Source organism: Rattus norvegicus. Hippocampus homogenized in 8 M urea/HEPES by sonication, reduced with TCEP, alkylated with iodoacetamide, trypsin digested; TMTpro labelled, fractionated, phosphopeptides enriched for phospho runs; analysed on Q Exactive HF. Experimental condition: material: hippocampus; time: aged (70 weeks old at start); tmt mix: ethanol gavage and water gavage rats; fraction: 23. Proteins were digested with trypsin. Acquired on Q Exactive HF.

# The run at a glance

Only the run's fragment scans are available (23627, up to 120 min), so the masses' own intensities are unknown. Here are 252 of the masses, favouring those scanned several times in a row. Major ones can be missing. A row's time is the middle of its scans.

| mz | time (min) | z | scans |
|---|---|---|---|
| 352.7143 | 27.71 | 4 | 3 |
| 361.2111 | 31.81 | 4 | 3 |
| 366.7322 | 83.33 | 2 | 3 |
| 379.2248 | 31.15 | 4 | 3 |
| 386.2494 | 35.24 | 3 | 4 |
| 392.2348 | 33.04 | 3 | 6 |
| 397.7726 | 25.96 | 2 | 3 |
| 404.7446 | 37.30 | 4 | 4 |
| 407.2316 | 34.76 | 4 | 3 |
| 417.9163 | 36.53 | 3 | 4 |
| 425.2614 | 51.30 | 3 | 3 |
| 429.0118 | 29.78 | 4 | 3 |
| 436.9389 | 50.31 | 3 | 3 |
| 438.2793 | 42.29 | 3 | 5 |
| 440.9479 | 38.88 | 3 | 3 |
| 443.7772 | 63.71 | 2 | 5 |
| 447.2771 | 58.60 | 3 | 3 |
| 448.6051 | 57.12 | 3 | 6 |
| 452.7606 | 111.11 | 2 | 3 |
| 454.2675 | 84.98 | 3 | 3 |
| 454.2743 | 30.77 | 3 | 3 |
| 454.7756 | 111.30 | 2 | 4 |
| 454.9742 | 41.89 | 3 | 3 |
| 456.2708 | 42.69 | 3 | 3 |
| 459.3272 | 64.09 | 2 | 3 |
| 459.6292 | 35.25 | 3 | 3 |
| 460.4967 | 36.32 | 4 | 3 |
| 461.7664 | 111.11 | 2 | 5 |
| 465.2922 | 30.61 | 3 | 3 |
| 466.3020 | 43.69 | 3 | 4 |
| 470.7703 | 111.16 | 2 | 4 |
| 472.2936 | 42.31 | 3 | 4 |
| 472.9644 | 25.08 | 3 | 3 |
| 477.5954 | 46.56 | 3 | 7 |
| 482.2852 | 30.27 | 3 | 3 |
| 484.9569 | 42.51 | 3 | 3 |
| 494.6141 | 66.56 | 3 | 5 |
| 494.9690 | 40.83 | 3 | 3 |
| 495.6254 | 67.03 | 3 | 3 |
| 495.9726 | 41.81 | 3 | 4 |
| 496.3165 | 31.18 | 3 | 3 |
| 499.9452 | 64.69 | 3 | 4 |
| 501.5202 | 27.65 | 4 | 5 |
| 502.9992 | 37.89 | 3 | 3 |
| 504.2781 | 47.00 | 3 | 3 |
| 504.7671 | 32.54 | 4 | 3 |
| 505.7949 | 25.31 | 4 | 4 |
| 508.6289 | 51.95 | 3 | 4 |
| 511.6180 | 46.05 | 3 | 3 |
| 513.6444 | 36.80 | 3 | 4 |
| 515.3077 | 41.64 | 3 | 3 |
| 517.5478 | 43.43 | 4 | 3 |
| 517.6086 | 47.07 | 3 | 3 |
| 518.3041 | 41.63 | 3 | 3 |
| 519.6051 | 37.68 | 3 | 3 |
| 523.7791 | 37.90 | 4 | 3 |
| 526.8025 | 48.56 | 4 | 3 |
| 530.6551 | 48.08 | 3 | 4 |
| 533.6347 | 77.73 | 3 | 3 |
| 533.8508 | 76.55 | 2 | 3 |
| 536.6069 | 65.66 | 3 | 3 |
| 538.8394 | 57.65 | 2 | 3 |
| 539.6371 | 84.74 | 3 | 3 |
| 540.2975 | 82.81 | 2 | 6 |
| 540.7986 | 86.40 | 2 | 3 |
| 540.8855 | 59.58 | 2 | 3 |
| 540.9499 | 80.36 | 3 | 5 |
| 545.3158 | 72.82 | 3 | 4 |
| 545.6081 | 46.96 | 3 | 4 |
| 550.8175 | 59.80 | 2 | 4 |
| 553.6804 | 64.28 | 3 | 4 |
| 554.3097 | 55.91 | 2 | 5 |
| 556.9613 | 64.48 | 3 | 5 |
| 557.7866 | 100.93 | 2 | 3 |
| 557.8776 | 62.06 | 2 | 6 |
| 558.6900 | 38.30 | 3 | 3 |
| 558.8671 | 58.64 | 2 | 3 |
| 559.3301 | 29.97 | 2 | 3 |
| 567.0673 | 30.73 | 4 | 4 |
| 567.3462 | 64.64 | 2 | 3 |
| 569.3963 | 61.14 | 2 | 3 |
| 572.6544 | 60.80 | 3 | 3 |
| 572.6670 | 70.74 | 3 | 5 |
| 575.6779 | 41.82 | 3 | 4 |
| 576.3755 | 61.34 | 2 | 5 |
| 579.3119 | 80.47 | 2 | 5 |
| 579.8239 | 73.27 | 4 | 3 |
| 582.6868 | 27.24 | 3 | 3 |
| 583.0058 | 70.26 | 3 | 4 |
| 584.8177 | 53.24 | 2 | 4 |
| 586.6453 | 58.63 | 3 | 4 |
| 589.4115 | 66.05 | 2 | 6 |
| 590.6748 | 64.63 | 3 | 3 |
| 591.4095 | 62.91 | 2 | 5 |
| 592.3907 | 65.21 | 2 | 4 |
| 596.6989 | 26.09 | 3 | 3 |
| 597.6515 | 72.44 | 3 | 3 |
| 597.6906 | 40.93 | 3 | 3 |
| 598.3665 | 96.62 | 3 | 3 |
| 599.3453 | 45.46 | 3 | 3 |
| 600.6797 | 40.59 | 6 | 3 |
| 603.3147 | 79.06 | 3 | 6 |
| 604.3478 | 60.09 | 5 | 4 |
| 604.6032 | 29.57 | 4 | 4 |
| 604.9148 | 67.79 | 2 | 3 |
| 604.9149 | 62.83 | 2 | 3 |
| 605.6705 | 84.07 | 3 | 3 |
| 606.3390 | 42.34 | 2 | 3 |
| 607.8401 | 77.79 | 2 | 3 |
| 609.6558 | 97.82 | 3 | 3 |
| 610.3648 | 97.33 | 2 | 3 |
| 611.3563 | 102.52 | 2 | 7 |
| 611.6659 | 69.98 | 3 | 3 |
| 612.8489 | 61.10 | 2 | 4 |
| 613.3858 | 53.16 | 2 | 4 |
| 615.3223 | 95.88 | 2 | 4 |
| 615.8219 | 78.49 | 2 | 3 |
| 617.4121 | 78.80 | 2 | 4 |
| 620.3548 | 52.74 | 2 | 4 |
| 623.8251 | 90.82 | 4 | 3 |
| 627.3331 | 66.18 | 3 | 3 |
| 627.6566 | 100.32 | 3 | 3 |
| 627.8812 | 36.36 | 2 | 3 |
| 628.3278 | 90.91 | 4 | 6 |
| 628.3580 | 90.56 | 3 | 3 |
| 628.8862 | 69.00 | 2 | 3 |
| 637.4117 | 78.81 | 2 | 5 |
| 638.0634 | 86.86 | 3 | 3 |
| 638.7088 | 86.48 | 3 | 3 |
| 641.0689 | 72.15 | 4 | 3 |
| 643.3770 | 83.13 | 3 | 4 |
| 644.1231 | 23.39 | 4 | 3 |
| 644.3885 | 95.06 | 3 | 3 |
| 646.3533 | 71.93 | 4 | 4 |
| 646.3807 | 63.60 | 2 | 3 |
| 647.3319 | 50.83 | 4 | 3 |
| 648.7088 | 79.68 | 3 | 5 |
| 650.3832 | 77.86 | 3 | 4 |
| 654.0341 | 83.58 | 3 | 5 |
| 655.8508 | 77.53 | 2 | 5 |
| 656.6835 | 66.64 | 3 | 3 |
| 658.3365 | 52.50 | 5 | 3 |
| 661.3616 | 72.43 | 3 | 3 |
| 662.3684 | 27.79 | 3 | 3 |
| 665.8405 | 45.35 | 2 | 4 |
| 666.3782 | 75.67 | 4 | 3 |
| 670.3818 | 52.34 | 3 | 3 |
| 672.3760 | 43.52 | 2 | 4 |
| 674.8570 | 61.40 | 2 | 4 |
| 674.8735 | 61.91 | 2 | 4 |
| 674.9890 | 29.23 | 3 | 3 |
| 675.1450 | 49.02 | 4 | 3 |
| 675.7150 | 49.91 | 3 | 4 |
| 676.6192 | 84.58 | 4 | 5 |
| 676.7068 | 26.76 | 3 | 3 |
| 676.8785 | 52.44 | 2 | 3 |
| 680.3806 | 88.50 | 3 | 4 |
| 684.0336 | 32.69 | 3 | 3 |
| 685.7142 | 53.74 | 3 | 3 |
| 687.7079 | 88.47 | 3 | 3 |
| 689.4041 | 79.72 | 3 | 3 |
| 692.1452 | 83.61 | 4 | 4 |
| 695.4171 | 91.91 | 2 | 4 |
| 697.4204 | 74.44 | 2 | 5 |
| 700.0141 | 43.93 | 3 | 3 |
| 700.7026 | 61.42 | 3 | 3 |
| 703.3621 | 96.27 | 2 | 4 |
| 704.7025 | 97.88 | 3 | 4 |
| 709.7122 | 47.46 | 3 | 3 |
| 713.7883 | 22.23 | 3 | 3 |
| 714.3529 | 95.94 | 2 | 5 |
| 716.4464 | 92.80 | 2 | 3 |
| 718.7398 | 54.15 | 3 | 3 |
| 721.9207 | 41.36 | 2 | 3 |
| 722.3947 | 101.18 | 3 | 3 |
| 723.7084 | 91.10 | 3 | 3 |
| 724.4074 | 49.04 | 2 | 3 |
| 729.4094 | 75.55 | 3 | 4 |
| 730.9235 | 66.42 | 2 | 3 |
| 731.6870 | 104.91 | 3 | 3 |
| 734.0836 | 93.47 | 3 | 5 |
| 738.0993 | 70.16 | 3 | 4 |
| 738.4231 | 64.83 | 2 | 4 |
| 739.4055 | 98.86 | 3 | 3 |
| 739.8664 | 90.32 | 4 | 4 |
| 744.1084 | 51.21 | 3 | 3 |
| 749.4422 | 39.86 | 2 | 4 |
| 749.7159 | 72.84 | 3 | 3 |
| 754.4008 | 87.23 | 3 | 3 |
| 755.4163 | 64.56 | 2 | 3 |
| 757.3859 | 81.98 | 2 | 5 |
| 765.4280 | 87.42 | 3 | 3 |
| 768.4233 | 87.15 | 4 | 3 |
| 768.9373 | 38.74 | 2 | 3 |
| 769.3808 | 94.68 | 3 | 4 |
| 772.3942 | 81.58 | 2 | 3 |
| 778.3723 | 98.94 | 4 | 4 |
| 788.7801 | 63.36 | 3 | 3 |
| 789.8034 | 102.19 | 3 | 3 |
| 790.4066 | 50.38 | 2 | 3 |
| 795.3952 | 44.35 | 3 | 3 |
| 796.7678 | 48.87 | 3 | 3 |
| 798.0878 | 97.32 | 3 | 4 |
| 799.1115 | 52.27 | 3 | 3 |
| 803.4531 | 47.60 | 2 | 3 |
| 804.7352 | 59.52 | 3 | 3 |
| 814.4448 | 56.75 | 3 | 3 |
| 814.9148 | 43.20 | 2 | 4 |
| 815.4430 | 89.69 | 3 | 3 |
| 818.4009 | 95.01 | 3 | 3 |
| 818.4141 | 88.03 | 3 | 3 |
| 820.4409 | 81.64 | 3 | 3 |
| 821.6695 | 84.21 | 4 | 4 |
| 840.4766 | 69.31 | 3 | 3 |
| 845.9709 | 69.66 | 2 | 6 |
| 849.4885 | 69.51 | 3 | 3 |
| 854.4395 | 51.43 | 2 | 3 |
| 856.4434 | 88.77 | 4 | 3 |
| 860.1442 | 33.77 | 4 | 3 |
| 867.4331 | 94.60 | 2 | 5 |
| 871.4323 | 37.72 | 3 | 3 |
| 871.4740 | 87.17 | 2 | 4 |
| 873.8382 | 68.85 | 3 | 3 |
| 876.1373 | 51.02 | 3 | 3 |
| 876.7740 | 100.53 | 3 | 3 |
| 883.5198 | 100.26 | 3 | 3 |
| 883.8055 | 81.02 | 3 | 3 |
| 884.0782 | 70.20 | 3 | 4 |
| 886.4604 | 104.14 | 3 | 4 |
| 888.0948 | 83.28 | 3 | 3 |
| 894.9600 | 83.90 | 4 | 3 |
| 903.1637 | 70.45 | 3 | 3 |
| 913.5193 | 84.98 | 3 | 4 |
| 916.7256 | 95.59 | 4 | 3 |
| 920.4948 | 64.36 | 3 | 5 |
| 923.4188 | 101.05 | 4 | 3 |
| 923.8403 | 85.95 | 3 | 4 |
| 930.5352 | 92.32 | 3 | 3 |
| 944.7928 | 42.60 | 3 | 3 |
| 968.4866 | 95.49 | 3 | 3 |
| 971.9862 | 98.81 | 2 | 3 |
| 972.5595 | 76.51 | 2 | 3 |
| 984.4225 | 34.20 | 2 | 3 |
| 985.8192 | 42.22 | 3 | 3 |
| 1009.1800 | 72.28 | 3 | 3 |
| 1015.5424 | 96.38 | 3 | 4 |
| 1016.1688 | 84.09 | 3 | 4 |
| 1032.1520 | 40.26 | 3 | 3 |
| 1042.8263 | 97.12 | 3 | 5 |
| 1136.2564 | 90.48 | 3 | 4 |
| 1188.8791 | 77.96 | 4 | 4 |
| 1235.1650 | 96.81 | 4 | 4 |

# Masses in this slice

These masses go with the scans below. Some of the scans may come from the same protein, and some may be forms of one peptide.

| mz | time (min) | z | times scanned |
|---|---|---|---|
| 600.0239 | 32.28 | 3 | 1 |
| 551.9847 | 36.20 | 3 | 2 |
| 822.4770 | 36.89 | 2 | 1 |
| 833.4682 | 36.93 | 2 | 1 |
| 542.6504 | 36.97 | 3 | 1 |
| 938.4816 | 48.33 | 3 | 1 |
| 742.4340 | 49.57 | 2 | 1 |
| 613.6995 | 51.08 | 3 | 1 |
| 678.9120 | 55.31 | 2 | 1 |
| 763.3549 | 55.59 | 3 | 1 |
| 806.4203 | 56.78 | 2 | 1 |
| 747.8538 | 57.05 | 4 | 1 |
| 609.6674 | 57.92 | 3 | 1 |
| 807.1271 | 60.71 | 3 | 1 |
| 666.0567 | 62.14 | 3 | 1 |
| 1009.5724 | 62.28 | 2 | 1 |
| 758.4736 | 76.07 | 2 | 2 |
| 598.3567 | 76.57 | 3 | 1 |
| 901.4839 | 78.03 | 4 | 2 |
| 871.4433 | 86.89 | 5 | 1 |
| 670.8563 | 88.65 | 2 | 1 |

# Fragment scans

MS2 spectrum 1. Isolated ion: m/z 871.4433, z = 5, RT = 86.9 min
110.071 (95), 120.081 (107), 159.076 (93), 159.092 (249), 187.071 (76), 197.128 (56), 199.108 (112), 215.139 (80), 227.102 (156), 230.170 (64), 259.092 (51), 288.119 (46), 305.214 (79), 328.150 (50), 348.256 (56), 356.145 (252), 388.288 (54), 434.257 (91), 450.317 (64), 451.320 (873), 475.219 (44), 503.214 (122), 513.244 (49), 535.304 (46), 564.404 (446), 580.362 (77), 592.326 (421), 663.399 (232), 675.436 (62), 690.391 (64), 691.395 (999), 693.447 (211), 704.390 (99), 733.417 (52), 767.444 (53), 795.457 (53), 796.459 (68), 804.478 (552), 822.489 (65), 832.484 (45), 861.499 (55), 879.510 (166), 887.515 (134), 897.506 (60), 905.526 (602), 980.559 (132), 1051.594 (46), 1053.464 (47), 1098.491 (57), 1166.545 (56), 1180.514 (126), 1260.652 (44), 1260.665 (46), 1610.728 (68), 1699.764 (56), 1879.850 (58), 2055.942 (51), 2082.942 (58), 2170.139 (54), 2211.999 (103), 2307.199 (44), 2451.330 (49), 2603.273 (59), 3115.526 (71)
Best candidate: [TMTpro]-ETGVITPEEFVAAGDHLVHHC[Carbamidomethyl]PTWQWATGEELK[TMTpro]
Estimated probability: 0.99
From: Ubiquitin-like-conjugating enzyme ATG3 (Atg3, Q6AZ50)
Peak labels: 110.071 [immonium H]; 120.081 [immonium F]; 159.076 [int TG]; 159.092 [immonium W]; 187.071 [int GE]; 197.128 [int IT-H2O]; 199.108 [int TP]; 215.139 [int IT]; 227.102 [int PE]; 259.092 [int EE]; 288.119 [int TGE]; 305.214 [whole tag]; 328.150 [int TPE]; 356.145 [int PEE]; 434.257 [b_1]; 451.320 [y_1]; 503.214 [int PEEF]; 513.244 [int PTWQ]; 535.304 [b_2]; 564.404 [y_2]; 592.326 [b_3]; 663.399 [a_4]; 675.436 [y_3-H2O]; 691.395 [b_4]; 693.447 [y_3]; 804.478 [b_5]; 822.489 [y_4]; 861.499 [y_5-H2O]; 879.510 [y_5]; 887.515 [b_6-H2O]; 905.526 [b_6]; 980.559 [y_6]; 1051.594 [y_7]; 1260.665 [b_9]; 2170.139 [b_18]; 2307.199 [b_19]

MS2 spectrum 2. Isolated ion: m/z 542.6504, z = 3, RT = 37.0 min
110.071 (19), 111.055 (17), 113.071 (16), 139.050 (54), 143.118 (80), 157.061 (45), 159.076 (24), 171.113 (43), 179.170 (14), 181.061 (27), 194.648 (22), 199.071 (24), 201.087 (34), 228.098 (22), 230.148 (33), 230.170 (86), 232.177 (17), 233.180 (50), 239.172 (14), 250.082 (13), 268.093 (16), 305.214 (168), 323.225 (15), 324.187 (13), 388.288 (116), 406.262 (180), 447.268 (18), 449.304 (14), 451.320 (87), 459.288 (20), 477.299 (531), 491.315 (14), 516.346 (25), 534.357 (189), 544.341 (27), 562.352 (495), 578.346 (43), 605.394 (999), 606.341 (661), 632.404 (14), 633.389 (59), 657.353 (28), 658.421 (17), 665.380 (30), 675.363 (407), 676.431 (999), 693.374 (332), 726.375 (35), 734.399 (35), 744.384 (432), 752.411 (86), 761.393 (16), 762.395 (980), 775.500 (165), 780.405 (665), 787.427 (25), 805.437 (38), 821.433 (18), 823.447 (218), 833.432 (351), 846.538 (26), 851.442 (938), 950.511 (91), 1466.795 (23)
Best candidate: [TMTpro]-TAESSAVAAT[Dehydrated]K[TMTpro]
Estimated probability: 0.90
From: NADH dehydrogenase [ubiquinone] 1 alpha subcomplex subunit 7 (Ndufa7, F7FE81)
Peak labels: 143.118 [int AV-CO]; 159.076 [int SA]; 171.113 [int AV]; 201.087 [int AE]; 305.214 [whole tag]; 406.262 [b_1]; 449.304 [a_2]; 451.320 [y_1]; 459.288 [b_2-H2O]; 477.299 [b_2]; 516.346 [y_2-H2O]; 534.357 [y_2]; 578.346 [a_3]; 605.394 [y_3]; 606.341 [b_3]; 658.421 [y_4-H2O]; 665.380 [a_4]; 675.363 [b_4-H2O]; 676.431 [y_4]; 693.374 [b_4]; 752.411 [a_5]; 762.395 [b_5-H2O]; 775.500 [y_5]; 780.405 [b_5]; 823.447 [a_6]; 833.432 [b_6-H2O]; 846.538 [y_6]; 851.442 [b_6]; 950.511 [b_7]

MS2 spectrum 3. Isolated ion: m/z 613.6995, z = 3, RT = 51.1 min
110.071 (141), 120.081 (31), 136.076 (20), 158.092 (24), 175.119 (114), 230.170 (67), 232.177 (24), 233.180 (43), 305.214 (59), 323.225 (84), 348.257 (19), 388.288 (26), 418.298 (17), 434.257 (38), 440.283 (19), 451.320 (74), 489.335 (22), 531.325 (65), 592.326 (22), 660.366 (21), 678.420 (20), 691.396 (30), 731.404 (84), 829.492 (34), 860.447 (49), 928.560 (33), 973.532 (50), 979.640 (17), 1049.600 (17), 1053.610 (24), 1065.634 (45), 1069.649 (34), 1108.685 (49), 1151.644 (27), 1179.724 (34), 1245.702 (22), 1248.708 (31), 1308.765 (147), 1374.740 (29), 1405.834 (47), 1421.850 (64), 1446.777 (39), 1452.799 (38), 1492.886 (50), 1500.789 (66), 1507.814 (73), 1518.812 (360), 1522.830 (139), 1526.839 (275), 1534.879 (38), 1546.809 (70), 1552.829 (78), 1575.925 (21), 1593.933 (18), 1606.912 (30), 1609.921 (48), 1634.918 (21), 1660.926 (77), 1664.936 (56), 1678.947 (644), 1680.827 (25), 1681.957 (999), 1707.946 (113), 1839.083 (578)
Best candidate: [TMTpro]-EK[TMTpro]LEAELATAR
Estimated probability: 0.99
From: Angiomotin (Amot, A0A0G2JX94)
Peak labels: 158.092 [y_1-NH3]; 175.119 [y_1]; 305.214 [whole tag]; 434.257 [b_1]; 531.325 [y_5]; 660.366 [y_6]; 731.404 [y_7]; 860.447 [y_8]; 973.532 [y_9]; 979.640 [b_3]; 1108.685 [b_4]; 1179.724 [b_5]; 1308.765 [b_6]; 1405.834 [y_10]; 1421.850 [b_7]; 1492.886 [b_8]; 1575.925 [b_9-H2O]; 1593.933 [b_9]; 1839.083 [precursor]

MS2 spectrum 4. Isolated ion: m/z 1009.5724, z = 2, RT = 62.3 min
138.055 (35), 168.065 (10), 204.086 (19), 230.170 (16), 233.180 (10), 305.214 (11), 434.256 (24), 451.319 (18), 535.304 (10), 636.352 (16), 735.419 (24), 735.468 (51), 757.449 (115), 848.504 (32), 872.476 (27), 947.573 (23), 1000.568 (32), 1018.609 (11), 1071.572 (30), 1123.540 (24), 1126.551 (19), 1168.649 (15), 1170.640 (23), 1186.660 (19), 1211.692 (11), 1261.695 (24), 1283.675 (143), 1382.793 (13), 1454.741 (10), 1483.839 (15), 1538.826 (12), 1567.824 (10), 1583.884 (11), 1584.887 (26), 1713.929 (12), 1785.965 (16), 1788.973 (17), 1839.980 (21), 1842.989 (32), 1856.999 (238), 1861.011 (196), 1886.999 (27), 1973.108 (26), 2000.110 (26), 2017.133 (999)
Best candidate: [TMTpro]-ETTVLVAQDGNIK[TMTpro] + a sodium ion in place of a proton (+21.982 Da) (site open)
Estimated probability: 0.90
From: Versican core protein (Fragments) (Vcan, Q9ERB4)
Peak labels: 305.214 [whole tag]; 434.256 [b_1]; 451.319 [y_1]; 535.304 [b_2]; 636.352 [b_3]; 735.419 [b_4]; 735.468 [y_4]; 848.504 [b_5]; 872.476 [y_5]; 947.573 [b_6]; 1000.568 [precursor-H2O^2]; 1018.609 [b_7]; 1071.572 [y_7]; 1170.640 [y_8]; 1283.675 [b_9]; 1382.793 [y_10]; 1454.741 [b_11]; 1483.839 [y_11]; 1567.824 [b_12]; 1584.887 [y_12]

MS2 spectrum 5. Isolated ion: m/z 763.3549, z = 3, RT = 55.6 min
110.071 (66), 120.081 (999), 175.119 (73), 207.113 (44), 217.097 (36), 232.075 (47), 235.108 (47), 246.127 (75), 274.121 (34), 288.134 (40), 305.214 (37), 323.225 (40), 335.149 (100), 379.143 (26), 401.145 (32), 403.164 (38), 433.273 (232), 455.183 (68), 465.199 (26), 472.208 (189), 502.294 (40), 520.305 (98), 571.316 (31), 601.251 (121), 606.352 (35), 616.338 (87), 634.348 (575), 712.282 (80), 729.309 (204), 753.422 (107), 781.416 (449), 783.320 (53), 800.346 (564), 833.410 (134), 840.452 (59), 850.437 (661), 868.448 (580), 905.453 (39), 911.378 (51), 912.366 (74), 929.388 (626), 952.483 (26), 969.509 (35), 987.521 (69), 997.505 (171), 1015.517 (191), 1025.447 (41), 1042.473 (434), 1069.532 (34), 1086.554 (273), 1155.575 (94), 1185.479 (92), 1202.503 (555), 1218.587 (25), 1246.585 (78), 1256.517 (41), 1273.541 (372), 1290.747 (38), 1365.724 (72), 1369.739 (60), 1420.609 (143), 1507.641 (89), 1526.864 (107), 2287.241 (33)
Best candidate: [TMTpro]-QSNFSFAC[Carbamidomethyl]LEAQEHC[Carbamidomethyl]R
Estimated probability: 0.99
From: Malonyl-CoA-acyl carrier protein transacylase (Mcat, D3ZPF2)
Peak labels: 110.071 [immonium H]; 120.081 [immonium F]; 175.119 [y_1]; 207.113 [int FS-CO]; 217.097 [int FS-H2O]; 232.075 [int AC[Carbamidomethyl]]; 235.108 [int FS]; 246.127 [int C[Carbamidomethyl]L-CO]; 274.121 [int C[Carbamidomethyl]L]; 305.214 [whole tag]; 335.149 [y_2]; 379.143 [int FAC[Carbamidomethyl]]; 403.164 [int C[Carbamidomethyl]LE]; 433.273 [b_1]; 455.183 [y_3-NH3]; 465.199 [y_7^2]; 472.208 [y_3]; 502.294 [b_2-H2O]; 520.305 [b_2]; 601.251 [y_4]; 606.352 [a_3]; 616.338 [b_3-H2O]; 634.348 [b_3]; 712.282 [y_5-NH3]; 729.309 [y_5]; 753.422 [a_4]; 781.416 [b_4]; 783.320 [y_6-NH3]; 800.346 [y_6]; 840.452 [a_5]; 850.437 [b_5-H2O]; 868.448 [b_5]; 911.378 [y_7-H2O]; 912.366 [y_7-NH3]; 929.388 [y_7]; 987.521 [a_6]; 997.505 [b_6-H2O]; 1015.517 [b_6]; 1025.447 [y_8-NH3]; 1042.473 [y_8]; 1069.532 [b_7-NH3]; 1086.554 [b_7]; 1185.479 [y_9-NH3]; 1202.503 [y_9]; 1218.587 [a_8]; 1246.585 [b_8]; 1256.517 [y_10-NH3]; 1273.541 [y_10]; 1420.609 [y_11]; 1507.641 [y_12]

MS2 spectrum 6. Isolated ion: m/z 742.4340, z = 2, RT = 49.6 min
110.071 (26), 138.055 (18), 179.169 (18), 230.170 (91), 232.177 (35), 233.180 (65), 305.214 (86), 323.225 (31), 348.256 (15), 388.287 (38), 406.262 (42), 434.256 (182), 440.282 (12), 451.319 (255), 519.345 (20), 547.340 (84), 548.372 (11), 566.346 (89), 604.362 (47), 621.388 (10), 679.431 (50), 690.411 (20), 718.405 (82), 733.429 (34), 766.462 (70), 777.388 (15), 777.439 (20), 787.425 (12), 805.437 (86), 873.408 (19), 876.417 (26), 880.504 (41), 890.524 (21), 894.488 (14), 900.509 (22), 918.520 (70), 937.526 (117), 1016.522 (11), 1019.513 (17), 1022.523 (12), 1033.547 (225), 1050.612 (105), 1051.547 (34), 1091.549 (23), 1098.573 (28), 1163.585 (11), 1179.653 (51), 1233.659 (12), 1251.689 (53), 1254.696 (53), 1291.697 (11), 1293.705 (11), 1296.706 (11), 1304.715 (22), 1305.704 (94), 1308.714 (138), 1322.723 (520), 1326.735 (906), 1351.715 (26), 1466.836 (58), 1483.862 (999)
Best candidate: [TMTpro]-ELGNSLDK[TMTpro]
Estimated probability: 0.99
From: U4/U6 small nuclear ribonucleoprotein Prp31 (Prpf31, A6KS26)
Peak labels: 305.214 [whole tag]; 406.262 [a_1]; 434.256 [b_1]; 451.319 [y_1]; 519.345 [a_2]; 547.340 [b_2]; 566.346 [y_2]; 604.362 [b_3]; 679.431 [y_3]; 690.411 [a_4]; 718.405 [b_4]; 733.429 [precursor-H2O^2]; 766.462 [y_4]; 777.439 [a_5]; 787.425 [b_5-H2O]; 805.437 [b_5]; 880.504 [y_5]; 890.524 [a_6]; 900.509 [b_6-H2O]; 918.520 [b_6]; 937.526 [y_6]; 1016.522 [b_7-NH3]; 1033.547 [b_7]; 1050.612 [y_7]; 1483.862 [precursor]

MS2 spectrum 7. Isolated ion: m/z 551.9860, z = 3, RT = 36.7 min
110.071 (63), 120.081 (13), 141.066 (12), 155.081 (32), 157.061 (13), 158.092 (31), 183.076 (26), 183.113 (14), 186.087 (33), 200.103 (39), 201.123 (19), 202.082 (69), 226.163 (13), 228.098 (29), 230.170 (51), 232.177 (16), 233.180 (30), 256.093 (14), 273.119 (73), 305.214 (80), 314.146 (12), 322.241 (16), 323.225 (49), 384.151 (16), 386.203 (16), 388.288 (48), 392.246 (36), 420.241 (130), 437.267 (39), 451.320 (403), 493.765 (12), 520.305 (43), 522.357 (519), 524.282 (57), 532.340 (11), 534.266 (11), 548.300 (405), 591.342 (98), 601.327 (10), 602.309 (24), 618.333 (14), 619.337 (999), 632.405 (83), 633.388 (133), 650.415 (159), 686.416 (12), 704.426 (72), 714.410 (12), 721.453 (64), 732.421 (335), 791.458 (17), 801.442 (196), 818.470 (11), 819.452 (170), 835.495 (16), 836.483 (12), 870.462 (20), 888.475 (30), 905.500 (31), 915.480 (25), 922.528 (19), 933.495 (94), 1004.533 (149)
Best candidate: [TMTpro]-DQALSNAQAK[TMTpro]
Estimated probability: 0.99
From: Angiomotin (Amot, A0A0G2JX94)
Peak labels: 158.092 [int NA-CO]; 183.113 [int LS-H2O]; 186.087 [int NA]; 200.103 [int QA]; 201.123 [int LS]; 202.082 [int SN]; 226.163 [y_1^2]; 273.119 [int SNA]; 305.214 [whole tag]; 314.146 [int NAQ]; 386.203 [int ALSN]; 392.246 [a_1]; 420.241 [b_1]; 451.320 [y_1]; 520.305 [a_2]; 522.357 [y_2]; 548.300 [b_2]; 591.342 [a_3]; 601.327 [b_3-H2O]; 602.309 [b_3-NH3]; 619.337 [b_3]; 632.405 [y_3-H2O]; 633.388 [y_3-NH3]; 650.415 [y_3]; 704.426 [y_4-NH3]; 714.410 [b_4-H2O]; 721.453 [y_4]; 732.421 [b_4]; 791.458 [a_5]; 801.442 [b_5-H2O]; 818.470 [y_5-NH3]; 819.452 [b_5]; 835.495 [y_5]; 905.500 [y_6-NH3]; 915.480 [b_6-H2O]; 922.528 [y_6]; 933.495 [b_6]; 1004.533 [b_7]

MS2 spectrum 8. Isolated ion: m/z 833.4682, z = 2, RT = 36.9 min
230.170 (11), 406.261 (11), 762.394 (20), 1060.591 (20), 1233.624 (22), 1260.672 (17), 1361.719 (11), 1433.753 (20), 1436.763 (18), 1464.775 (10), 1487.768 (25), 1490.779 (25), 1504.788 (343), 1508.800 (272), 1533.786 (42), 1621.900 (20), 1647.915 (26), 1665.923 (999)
Best candidate: [TMTpro]-TAESSAVAATK[TMTpro] plus a sodium ion in place of a proton (+21.982 Da), site not determined
Estimated probability: 0.35
From: NADH dehydrogenase [ubiquinone] 1 alpha subcomplex subunit 7 (Ndufa7, F7FE81), if the peptide is right
Peak labels: 406.261 [b_1]; 1260.672 [y_10]; 1665.923 [precursor]

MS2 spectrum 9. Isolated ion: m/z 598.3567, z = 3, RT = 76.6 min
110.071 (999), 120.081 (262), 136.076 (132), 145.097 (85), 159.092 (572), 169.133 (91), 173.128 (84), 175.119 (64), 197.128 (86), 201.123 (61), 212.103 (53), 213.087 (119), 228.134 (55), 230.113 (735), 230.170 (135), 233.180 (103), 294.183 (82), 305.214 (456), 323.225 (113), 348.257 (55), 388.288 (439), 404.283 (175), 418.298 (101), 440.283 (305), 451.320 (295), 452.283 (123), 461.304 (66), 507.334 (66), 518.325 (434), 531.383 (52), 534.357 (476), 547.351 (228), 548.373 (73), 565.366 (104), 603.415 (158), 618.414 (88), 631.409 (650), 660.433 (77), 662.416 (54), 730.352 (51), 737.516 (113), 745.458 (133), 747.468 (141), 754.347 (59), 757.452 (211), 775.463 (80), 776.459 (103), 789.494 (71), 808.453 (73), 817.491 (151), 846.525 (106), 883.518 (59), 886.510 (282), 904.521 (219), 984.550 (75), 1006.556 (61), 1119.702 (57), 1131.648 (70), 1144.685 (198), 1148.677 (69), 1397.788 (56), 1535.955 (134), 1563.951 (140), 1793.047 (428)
Best candidate: [TMTpro]-VNLWSINK[TMTpro]PN
Estimated probability: 0.99
From: Katanin p80 WD40 repeat-containing subunit B1 (Katnb1, A0A0G2JX20)
Peak labels: 159.092 [immonium W]; 212.103 [y_2-H2O]; 213.087 [y_2-NH3]; 230.113 [y_2]; 305.214 [whole tag]; 404.283 [b_1]; 518.325 [b_2]; 603.415 [a_3]; 631.409 [b_3]; 660.433 [int INK[TMTpro]]; 662.416 [y_3]; 747.468 [int SINK[TMTpro]]; 776.459 [y_4]; 789.494 [a_4]; 817.491 [b_4]; 886.510 [b_5-H2O]; 904.521 [b_5]; 1131.648 [b_7]; 1535.955 [a_8]; 1563.951 [b_8]; 1793.047 [precursor]

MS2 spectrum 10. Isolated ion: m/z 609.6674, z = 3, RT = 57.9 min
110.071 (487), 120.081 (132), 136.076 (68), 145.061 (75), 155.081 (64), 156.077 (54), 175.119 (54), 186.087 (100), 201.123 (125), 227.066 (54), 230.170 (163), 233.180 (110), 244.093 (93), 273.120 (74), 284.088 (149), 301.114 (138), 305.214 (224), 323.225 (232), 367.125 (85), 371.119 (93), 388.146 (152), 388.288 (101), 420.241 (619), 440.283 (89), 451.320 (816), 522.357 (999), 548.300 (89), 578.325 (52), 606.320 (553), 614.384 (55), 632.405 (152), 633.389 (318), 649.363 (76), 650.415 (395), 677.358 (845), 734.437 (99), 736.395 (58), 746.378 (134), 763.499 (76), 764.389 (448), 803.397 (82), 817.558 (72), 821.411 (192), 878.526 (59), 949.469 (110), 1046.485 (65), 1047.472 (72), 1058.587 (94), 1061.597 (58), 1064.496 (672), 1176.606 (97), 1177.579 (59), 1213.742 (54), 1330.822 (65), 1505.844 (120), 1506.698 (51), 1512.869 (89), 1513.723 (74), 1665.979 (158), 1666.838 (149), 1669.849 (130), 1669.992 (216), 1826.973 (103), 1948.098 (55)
Best candidate: [TMTpro]-N[Deamidated]WASGQDLQAK[TMTpro]
Estimated probability: 0.99
From: NADH dehydrogenase [ubiquinone] 1 alpha subcomplex subunit 7 (Ndufa7, F7FE81)
Peak labels: 145.061 [int SG]; 186.087 [int GQ]; 244.093 [int QD]; 273.120 [int SGQ]; 301.114 [int GQD]; 305.214 [whole tag]; 388.146 [int SGQD]; 420.241 [b_1]; 451.320 [y_1]; 522.357 [y_2]; 578.325 [a_2]; 606.320 [b_2]; 632.405 [y_3-H2O]; 633.389 [y_3-NH3]; 649.363 [a_3]; 650.415 [y_3]; 677.358 [b_3]; 736.395 [a_4]; 746.378 [b_4-H2O]; 763.499 [y_4]; 764.389 [b_4]; 803.397 [b_5-H2O]; 821.411 [b_5]; 878.526 [y_5]; 949.469 [b_6]; 1046.485 [b_7-H2O]; 1047.472 [b_7-NH3]; 1064.496 [b_7]; 1177.579 [b_8]

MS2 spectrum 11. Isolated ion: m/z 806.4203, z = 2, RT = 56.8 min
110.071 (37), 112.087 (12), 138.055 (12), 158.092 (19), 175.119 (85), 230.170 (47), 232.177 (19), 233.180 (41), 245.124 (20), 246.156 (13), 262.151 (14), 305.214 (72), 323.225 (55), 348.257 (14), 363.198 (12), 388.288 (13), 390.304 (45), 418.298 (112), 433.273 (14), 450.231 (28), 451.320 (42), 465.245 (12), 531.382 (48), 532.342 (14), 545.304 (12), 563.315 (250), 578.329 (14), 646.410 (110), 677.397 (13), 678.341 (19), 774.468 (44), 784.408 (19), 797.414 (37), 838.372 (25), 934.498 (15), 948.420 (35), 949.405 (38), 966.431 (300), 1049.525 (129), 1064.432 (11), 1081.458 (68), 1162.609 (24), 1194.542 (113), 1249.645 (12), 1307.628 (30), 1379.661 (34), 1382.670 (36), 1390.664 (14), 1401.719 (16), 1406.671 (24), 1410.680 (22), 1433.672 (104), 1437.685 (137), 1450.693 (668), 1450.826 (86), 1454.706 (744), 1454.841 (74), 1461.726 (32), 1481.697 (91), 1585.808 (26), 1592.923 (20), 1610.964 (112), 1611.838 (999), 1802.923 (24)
Best candidate: [TMTpro]-LLDQC[Carbamidomethyl]DLSTSR
Estimated probability: 0.99
From: Potassium channel tetramerization domain containing 3 (Kctd3, D3ZNX0)
Peak labels: 112.087 [immonium R-NH3]; 158.092 [y_1-NH3]; 175.119 [y_1]; 245.124 [y_2-NH3]; 262.151 [y_2]; 305.214 [whole tag]; 363.198 [y_3]; 390.304 [a_1]; 418.298 [b_1]; 450.231 [y_4]; 531.382 [b_2]; 545.304 [y_5-H2O]; 563.315 [y_5]; 646.410 [b_3]; 678.341 [y_6]; 774.468 [b_4]; 797.414 [precursor-H2O^2]; 838.372 [y_7]; 934.498 [b_5]; 948.420 [y_8-H2O]; 949.405 [y_8-NH3]; 966.431 [y_8]; 1049.525 [b_6]; 1064.432 [y_9-NH3]; 1081.458 [y_9]; 1162.609 [b_7]; 1194.542 [y_10]; 1249.645 [b_8]; 1611.838 [precursor]

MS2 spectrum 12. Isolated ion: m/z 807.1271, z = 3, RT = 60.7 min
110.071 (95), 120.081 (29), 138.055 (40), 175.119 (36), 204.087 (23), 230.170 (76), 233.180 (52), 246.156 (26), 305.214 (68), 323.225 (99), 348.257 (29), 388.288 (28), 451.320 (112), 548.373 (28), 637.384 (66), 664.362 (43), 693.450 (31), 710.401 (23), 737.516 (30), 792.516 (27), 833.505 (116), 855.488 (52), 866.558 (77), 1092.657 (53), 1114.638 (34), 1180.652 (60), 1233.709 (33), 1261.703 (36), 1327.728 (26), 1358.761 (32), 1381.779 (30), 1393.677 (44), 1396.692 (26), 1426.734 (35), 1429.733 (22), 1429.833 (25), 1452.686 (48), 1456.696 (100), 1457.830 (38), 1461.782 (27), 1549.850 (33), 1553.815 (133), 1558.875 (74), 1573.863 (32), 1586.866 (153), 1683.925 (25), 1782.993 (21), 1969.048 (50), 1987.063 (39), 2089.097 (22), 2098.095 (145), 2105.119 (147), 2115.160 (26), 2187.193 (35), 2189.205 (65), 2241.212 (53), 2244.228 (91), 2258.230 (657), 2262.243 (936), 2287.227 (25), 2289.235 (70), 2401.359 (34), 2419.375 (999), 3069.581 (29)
Best candidate: no peptide assigned

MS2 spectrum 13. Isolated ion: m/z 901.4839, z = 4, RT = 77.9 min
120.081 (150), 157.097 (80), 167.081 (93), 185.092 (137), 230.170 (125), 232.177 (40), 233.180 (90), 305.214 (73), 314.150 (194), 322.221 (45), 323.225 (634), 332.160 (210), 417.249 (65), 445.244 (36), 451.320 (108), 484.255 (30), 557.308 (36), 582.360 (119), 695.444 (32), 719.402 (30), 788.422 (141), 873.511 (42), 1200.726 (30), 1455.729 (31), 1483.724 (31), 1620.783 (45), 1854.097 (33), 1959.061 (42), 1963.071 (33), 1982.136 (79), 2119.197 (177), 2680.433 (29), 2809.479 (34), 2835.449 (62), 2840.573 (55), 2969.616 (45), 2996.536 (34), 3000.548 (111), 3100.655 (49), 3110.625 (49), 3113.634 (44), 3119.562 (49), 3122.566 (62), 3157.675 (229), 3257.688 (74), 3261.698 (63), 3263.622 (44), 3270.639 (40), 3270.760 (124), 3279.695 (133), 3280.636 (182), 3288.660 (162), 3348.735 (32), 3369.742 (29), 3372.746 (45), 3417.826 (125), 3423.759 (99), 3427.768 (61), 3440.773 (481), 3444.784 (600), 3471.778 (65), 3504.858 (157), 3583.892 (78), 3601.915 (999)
Best candidate: unidentified

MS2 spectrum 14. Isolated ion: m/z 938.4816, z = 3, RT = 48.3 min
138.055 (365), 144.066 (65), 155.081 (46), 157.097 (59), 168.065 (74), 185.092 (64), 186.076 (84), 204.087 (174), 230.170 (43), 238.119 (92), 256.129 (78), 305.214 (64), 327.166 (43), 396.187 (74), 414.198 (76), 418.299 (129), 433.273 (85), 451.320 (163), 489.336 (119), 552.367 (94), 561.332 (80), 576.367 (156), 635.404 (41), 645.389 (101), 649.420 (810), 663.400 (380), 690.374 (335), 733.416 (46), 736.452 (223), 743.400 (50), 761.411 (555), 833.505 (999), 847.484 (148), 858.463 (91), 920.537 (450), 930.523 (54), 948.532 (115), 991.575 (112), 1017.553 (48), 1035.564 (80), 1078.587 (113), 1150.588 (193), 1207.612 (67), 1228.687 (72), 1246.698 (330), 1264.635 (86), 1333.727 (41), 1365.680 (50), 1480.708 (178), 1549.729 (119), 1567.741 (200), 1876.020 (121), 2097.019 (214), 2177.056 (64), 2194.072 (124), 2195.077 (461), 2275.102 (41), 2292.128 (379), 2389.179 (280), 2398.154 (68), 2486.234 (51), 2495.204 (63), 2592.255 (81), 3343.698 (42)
Best candidate: [TMTpro]-LASSPSTSDGGTDSPGTASPSPTK[TMTpro]
Estimated probability: 0.99
From: Potassium channel tetramerization domain containing 3 (Kctd3, D3ZNX0)
Peak labels: 155.081 [int PG]; 157.097 [int SP-CO]; 185.092 [int SP]; 238.119 [int PGT-H2O]; 256.129 [int PGT]; 305.214 [whole tag]; 327.166 [int PGTA]; 414.198 [int PGTAS]; 418.299 [b_1]; 451.320 [y_1]; 489.336 [b_2]; 552.367 [y_2]; 576.367 [b_3]; 635.404 [a_4]; 645.389 [b_4-H2O]; 649.420 [y_3]; 663.400 [b_4]; 736.452 [y_4]; 833.505 [y_5]; 847.484 [b_6]; 920.537 [y_6]; 930.523 [b_7-H2O]; 948.532 [b_7]; 991.575 [y_7]; 1017.553 [b_8-H2O]; 1035.564 [b_8]; 1150.588 [b_9]; 1207.612 [b_10]; 1228.687 [y_10-H2O]; 1246.698 [y_10]; 1264.635 [b_11]; 1333.727 [y_11]; 1365.680 [b_12]; 1480.708 [b_13]; 1549.729 [b_14-H2O]; 1567.741 [b_14]

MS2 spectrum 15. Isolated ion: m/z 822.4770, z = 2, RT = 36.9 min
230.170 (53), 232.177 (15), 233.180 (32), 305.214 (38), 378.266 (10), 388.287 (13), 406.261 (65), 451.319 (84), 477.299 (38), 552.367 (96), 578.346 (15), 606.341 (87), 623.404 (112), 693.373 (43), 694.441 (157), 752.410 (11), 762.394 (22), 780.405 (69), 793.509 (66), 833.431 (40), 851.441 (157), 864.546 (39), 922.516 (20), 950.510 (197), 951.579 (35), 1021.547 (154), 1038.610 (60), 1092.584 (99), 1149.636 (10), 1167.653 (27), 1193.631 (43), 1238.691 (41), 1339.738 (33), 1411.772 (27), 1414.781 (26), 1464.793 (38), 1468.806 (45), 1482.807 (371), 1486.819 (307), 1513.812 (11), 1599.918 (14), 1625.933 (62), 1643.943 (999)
Compared with scan 2, this peptide measures about 18.01 Da heavier. Shared peaks include that scan's b_1, b_2, b_3, b_4, b_5, b_6, b_7 and y_1. Moved by the same mass: scan 2's y_2 to 552.367, y_3 to 623.404, y_4 to 694.441, y_5 to 793.509, y_6 to 864.546.
Best candidate: [TMTpro]-TAESSAVAATK[TMTpro]
Estimated probability: 0.99
From: NADH dehydrogenase [ubiquinone] 1 alpha subcomplex subunit 7 (Ndufa7, F7FE81)
Peak labels: 305.214 [whole tag]; 378.266 [a_1]; 406.261 [b_1]; 451.319 [y_1]; 477.299 [b_2]; 552.367 [y_2]; 578.346 [a_3]; 606.341 [b_3]; 623.404 [y_3]; 693.373 [b_4]; 694.441 [y_4]; 752.410 [a_5]; 762.394 [b_5-H2O]; 780.405 [b_5]; 793.509 [y_5]; 833.431 [b_6-H2O]; 851.441 [b_6]; 864.546 [y_6]; 922.516 [a_7]; 950.510 [b_7]; 951.579 [y_7]; 1021.547 [b_8]; 1038.610 [y_8]; 1092.584 [b_9]; 1149.636 [y_9-H2O]; 1167.653 [y_9]; 1193.631 [b_10]; 1238.691 [y_10]; 1643.943 [precursor]

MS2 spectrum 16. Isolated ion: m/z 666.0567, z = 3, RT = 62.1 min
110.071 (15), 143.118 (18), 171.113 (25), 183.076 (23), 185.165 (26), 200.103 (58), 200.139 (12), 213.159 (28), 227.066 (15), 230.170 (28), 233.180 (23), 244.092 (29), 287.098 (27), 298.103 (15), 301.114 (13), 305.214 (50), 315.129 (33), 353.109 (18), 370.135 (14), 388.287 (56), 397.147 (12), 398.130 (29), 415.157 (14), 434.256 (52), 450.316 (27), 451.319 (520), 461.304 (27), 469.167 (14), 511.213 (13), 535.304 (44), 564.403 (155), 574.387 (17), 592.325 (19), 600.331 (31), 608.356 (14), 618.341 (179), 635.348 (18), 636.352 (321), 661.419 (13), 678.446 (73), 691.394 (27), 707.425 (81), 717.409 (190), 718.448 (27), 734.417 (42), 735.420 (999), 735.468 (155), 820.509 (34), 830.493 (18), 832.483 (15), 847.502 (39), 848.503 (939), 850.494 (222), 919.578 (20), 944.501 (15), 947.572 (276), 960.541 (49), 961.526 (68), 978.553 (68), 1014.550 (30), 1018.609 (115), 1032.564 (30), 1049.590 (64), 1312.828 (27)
Compared with scan 4, the neutral mass is about 21.98 Da lighter. Shared peaks include scan 4's b_2, b_3, b_4, b_5, b_6, b_7, y_1 and y_4. Moved by the same mass: scan 4's y_5 to 850.494, y_7 to 1049.590.
Best candidate: [TMTpro]-ETTVLVAQDGNIK[TMTpro]
Estimated probability: 0.99
From: Versican core protein (Fragments) (Vcan, Q9ERB4)
Peak labels: 143.118 [int VA-CO]; 171.113 [int VA]; 185.165 [int VL-CO]; 200.103 [int AQ]; 213.159 [int VL]; 244.092 [int QD]; 287.098 [int DGN]; 301.114 [int QDG]; 305.214 [whole tag]; 315.129 [int AQD]; 415.157 [int QDGN]; 434.256 [b_1]; 451.319 [y_1]; 535.304 [b_2]; 564.403 [y_2]; 608.356 [a_3]; 618.341 [b_3-H2O]; 636.352 [b_3]; 661.419 [y_3-NH3]; 678.446 [y_3]; 707.425 [a_4]; 717.409 [b_4-H2O]; 718.448 [y_4-NH3]; 735.420 [b_4]; 735.468 [y_4]; 820.509 [a_5]; 830.493 [b_5-H2O]; 832.483 [y_5-H2O]; 848.503 [b_5]; 850.494 [y_5]; 919.578 [a_6]; 947.572 [b_6]; 960.541 [y_6-H2O]; 961.526 [y_6-NH3]; 978.553 [y_6]; 1018.609 [b_7]; 1032.564 [y_7-NH3]; 1049.590 [y_7]

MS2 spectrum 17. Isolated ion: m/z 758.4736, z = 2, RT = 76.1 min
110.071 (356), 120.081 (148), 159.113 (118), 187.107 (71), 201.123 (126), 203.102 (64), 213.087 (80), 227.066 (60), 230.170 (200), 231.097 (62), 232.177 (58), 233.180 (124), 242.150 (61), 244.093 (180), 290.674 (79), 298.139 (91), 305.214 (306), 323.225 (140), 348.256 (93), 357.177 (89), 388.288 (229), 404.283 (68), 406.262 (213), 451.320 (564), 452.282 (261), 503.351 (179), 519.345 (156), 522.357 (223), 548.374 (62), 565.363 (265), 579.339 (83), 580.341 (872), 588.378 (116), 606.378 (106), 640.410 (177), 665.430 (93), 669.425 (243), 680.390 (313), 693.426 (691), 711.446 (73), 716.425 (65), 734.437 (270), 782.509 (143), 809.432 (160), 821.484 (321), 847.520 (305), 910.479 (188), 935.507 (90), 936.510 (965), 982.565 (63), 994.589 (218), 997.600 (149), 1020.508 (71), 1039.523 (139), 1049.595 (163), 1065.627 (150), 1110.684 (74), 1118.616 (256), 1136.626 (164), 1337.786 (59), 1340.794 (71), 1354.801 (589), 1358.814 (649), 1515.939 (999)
Best candidate: [TMTpro]-TISQLFAK[TMTpro]
Estimated probability: 0.99
From: Angiomotin (Amot, A0A0G2JX94)
Peak labels: 120.081 [immonium F]; 305.214 [whole tag]; 406.262 [b_1]; 451.320 [y_1]; 519.345 [b_2]; 522.357 [y_2]; 606.378 [b_3]; 669.425 [y_3]; 716.425 [b_4-H2O]; 734.437 [b_4]; 782.509 [y_4]; 847.520 [b_5]; 994.589 [b_6]; 997.600 [y_6]; 1065.627 [b_7]; 1110.684 [y_7]; 1515.939 [precursor]
Further peaks fit a co-eluting peptide: [TMTpro]-FQIQDISVETEDNK[TMTpro], 3+, precursor 758.74. Ions: 565.363 [y_2]; 580.341 [b_2]; 680.390 [y_3]; 693.426 [b_3]; 809.432 [y_4]; 821.484 [b_4]; 910.479 [y_5]; 936.510 [b_5]; 1039.523 [y_6]; 1049.595 [b_6]; 1136.626 [b_7]

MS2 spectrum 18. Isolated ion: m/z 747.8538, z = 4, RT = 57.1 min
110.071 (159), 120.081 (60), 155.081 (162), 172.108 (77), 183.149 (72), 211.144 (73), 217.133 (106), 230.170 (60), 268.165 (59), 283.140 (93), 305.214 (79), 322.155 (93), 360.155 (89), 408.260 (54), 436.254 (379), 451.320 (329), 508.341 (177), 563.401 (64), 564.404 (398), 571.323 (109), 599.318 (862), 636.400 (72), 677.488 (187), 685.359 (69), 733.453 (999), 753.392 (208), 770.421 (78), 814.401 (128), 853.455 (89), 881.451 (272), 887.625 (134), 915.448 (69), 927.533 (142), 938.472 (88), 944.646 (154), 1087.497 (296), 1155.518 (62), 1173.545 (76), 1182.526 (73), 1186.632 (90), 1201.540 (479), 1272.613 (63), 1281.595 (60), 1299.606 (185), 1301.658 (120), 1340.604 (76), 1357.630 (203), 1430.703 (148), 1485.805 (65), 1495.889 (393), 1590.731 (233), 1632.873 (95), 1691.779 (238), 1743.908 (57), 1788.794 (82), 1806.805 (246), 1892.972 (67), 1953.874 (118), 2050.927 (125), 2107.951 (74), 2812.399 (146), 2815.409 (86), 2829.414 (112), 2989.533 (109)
Best candidate: [TMTpro]-MYPGQGPFDTC[Carbamidomethyl]EDC[Carbamidomethyl]VGHPQGK[TMTpro]
Estimated probability: 0.99
From: Disks large-associated protein 3 (Dlgap3, P97838)
Peak labels: 110.071 [immonium H]; 120.081 [immonium F]; 155.081 [int PG]; 283.140 [int PGQ]; 305.214 [whole tag]; 360.155 [int PFD]; 408.260 [a_1]; 436.254 [b_1]; 451.320 [y_1]; 508.341 [y_2]; 571.323 [a_2]; 599.318 [b_2]; 636.400 [y_3]; 733.453 [y_4]; 753.392 [b_4]; 853.455 [a_5]; 881.451 [b_5]; 927.533 [y_6]; 938.472 [b_6]; 1186.632 [y_8]; 1301.658 [y_9]; 1430.703 [y_10]; 1590.731 [y_11]; 1691.779 [y_12]; 1788.794 [y_13-H2O]; 1806.805 [y_13]; 1953.874 [y_14]; 2050.927 [y_15]; 2107.951 [y_16]
Further peaks fit a co-eluting peptide: [TMTpro]-HNEETGDNVGPLIIK[TMTpro], 3+, precursor 748.75. Ions: 564.404 [y_2]; 677.488 [y_3]; 685.359 [b_3]; 814.401 [b_4]; 887.625 [y_5]; 915.448 [b_5]; 944.646 [y_6]; 1087.497 [b_7]; 1201.540 [b_8]; 1357.630 [b_10]

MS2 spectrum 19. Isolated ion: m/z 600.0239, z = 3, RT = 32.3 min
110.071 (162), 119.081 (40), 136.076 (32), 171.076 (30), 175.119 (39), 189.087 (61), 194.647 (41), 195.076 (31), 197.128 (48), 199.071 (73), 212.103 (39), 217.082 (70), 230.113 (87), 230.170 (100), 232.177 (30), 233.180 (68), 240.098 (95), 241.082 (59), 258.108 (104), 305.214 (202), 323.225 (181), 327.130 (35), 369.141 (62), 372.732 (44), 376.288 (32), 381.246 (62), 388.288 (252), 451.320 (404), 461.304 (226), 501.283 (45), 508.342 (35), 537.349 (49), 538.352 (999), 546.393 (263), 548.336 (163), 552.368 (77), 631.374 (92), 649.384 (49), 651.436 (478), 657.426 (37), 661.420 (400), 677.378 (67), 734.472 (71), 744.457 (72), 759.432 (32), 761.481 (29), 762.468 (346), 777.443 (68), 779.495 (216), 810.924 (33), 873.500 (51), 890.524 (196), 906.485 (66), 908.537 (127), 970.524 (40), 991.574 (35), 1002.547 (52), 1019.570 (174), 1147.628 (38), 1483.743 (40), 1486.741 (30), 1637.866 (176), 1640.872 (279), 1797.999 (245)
Best candidate: LK[TMTpro]DTQEQLSK[TMTpro]
Estimated probability: 0.99
From: Rho-associated protein kinase 2 (Rock2, Q62868)
Peak labels: 189.087 [int DT-CO]; 199.071 [int DT-H2O]; 212.103 [int TQ-H2O]; 217.082 [int DT]; 230.113 [int TQ]; 240.098 [int QE-H2O]; 258.108 [int QE]; 305.214 [whole tag]; 372.732 [b_4-H2O^2]; 381.246 [y_4-H2O^2]; 451.320 [y_1]; 501.283 [b_6-H2O^2]; 538.352 [y_2]; 546.393 [b_2]; 548.336 [int K[TMTpro]D]; 631.374 [int K[TMTpro]DT-H2O]; 649.384 [int K[TMTpro]DT]; 651.436 [y_3]; 661.420 [b_3]; 734.472 [a_4]; 744.457 [b_4-H2O]; 761.481 [y_4-H2O]; 762.468 [b_4]; 777.443 [int K[TMTpro]DTQ]; 779.495 [y_4]; 873.500 [b_5-NH3]; 890.524 [b_5]; 908.537 [y_5]; 991.574 [a_6]; 1002.547 [b_6-NH3]; 1019.570 [b_6]; 1147.628 [b_7]

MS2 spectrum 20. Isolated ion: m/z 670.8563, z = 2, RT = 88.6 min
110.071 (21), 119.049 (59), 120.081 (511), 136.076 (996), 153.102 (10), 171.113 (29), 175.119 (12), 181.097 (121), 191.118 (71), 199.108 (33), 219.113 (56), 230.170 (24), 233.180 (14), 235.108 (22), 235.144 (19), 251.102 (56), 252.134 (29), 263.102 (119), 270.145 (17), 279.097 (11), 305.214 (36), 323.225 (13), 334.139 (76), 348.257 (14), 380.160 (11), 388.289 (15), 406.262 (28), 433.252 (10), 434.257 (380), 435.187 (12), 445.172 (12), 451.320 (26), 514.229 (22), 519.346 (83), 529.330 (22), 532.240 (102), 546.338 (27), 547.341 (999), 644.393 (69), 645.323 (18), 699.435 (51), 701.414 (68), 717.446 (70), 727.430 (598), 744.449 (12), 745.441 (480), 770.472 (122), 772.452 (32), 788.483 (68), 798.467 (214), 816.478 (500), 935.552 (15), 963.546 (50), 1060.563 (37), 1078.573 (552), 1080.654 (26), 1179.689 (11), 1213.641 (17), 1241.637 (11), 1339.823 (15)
Best candidate: no confident match

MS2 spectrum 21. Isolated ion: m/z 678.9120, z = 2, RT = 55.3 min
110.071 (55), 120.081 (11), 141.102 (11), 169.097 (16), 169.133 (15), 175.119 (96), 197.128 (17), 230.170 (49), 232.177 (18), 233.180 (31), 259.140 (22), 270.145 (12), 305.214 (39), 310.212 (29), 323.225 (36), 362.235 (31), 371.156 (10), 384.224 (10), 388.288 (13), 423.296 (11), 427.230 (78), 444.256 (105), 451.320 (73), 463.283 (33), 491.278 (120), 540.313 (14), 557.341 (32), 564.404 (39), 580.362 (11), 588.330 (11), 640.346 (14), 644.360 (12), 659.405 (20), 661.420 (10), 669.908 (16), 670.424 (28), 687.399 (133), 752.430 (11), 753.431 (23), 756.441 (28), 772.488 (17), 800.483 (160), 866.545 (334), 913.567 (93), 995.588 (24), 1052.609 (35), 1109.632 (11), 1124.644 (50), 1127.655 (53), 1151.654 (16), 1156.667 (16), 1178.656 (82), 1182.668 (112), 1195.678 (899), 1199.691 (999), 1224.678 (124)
Best candidate: [TMTpro]-GEPVIIPATR
Estimated probability: 0.99
From: Katanin p80 WD40 repeat-containing subunit B1 (Katnb1, A0A0G2JX20)
Peak labels: 175.119 [y_1]; 259.140 [y_2-NH3]; 270.145 [int PAT]; 305.214 [whole tag]; 310.212 [int PVI]; 362.235 [b_1]; 423.296 [int PVII]; 427.230 [y_4-NH3]; 444.256 [y_4]; 463.283 [a_2]; 491.278 [b_2]; 540.313 [y_5-NH3]; 557.341 [y_5]; 588.330 [b_3]; 659.405 [a_4]; 669.908 [precursor-H2O^2]; 670.424 [y_6]; 687.399 [b_4]; 772.488 [a_5]; 800.483 [b_5]; 866.545 [y_8]; 913.567 [b_6]; 995.588 [y_9]

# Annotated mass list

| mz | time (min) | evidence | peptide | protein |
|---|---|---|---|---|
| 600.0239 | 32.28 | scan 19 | LK[TMTpro]DTQEQLSK[TMTpro] | Rock2 |
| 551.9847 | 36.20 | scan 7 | [TMTpro]-DQALSNAQAK[TMTpro] | Amot |
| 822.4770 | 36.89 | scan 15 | [TMTpro]-TAESSAVAATK[TMTpro] | Ndufa7 |
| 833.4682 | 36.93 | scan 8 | [TMTpro]-TAESSAVAATK[TMTpro] with a sodium ion in place of a proton (+21.982 Da) (unlocalised) (only a guess) | Ndufa7, if the peptide is right |
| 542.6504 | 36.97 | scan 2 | [TMTpro]-TAESSAVAAT[Dehydrated]K[TMTpro] | Ndufa7 |
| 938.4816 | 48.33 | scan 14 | [TMTpro]-LASSPSTSDGGTDSPGTASPSPTK[TMTpro] | Kctd3 |
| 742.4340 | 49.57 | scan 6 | [TMTpro]-ELGNSLDK[TMTpro] | Prpf31 |
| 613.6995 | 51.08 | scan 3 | [TMTpro]-EK[TMTpro]LEAELATAR | Amot |
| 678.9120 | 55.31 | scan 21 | [TMTpro]-GEPVIIPATR | Katnb1 |
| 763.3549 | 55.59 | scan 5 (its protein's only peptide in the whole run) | [TMTpro]-QSNFSFAC[Carbamidomethyl]LEAQEHC[Carbamidomethyl]R | Mcat (rests on one peptide) |
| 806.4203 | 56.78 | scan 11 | [TMTpro]-LLDQC[Carbamidomethyl]DLSTSR | Kctd3 |
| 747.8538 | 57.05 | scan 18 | [TMTpro]-MYPGQGPFDTC[Carbamidomethyl]EDC[Carbamidomethyl]VGHPQGK[TMTpro] | Dlgap3 |
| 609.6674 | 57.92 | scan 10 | [TMTpro]-N[Deamidated]WASGQDLQAK[TMTpro] | Ndufa7 |
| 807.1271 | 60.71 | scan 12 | unknown | - |
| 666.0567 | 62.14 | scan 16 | [TMTpro]-ETTVLVAQDGNIK[TMTpro] | Vcan |
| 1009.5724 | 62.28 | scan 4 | [TMTpro]-ETTVLVAQDGNIK[TMTpro] with a sodium ion in place of a proton (+21.982 Da); the site is not settled | Vcan |
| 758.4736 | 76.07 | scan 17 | [TMTpro]-TISQLFAK[TMTpro] | Amot |
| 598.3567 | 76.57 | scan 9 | [TMTpro]-VNLWSINK[TMTpro]PN | Katnb1 |
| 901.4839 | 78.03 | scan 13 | unknown | - |
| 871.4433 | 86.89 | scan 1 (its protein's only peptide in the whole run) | [TMTpro]-ETGVITPEEFVAAGDHLVHHC[Carbamidomethyl]PTWQWATGEELK[TMTpro] | Atg3 (rests on one peptide) |
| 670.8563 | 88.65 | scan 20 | unknown | - |

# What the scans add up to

- Scans 2, 10 and 15: 2 peptides of NADH dehydrogenase [ubiquinone] 1 alpha subcomplex subunit 7 (Ndufa7, F7FE81). These scans cover residues 13-23 and 81-91 of its 112 residues. Scan 8 may belong here too.
- Scans 3, 7 and 17: 3 peptides of Angiomotin (Amot, A0A0G2JX94). These scans cover residues 515-522, 531-541 and 555-564 of its 1142 residues.
- Scans 9 and 21: 2 peptides of Katanin p80 WD40 repeat-containing subunit B1 (Katnb1, A0A0G2JX20). These scans cover residues 45-54 and 450-459 of its 659 residues.
- Scans 11 and 14: 2 peptides of Potassium channel tetramerization domain containing 3 (Kctd3, D3ZNX0). These scans cover residues 596-606 and 774-797 of its 816 residues.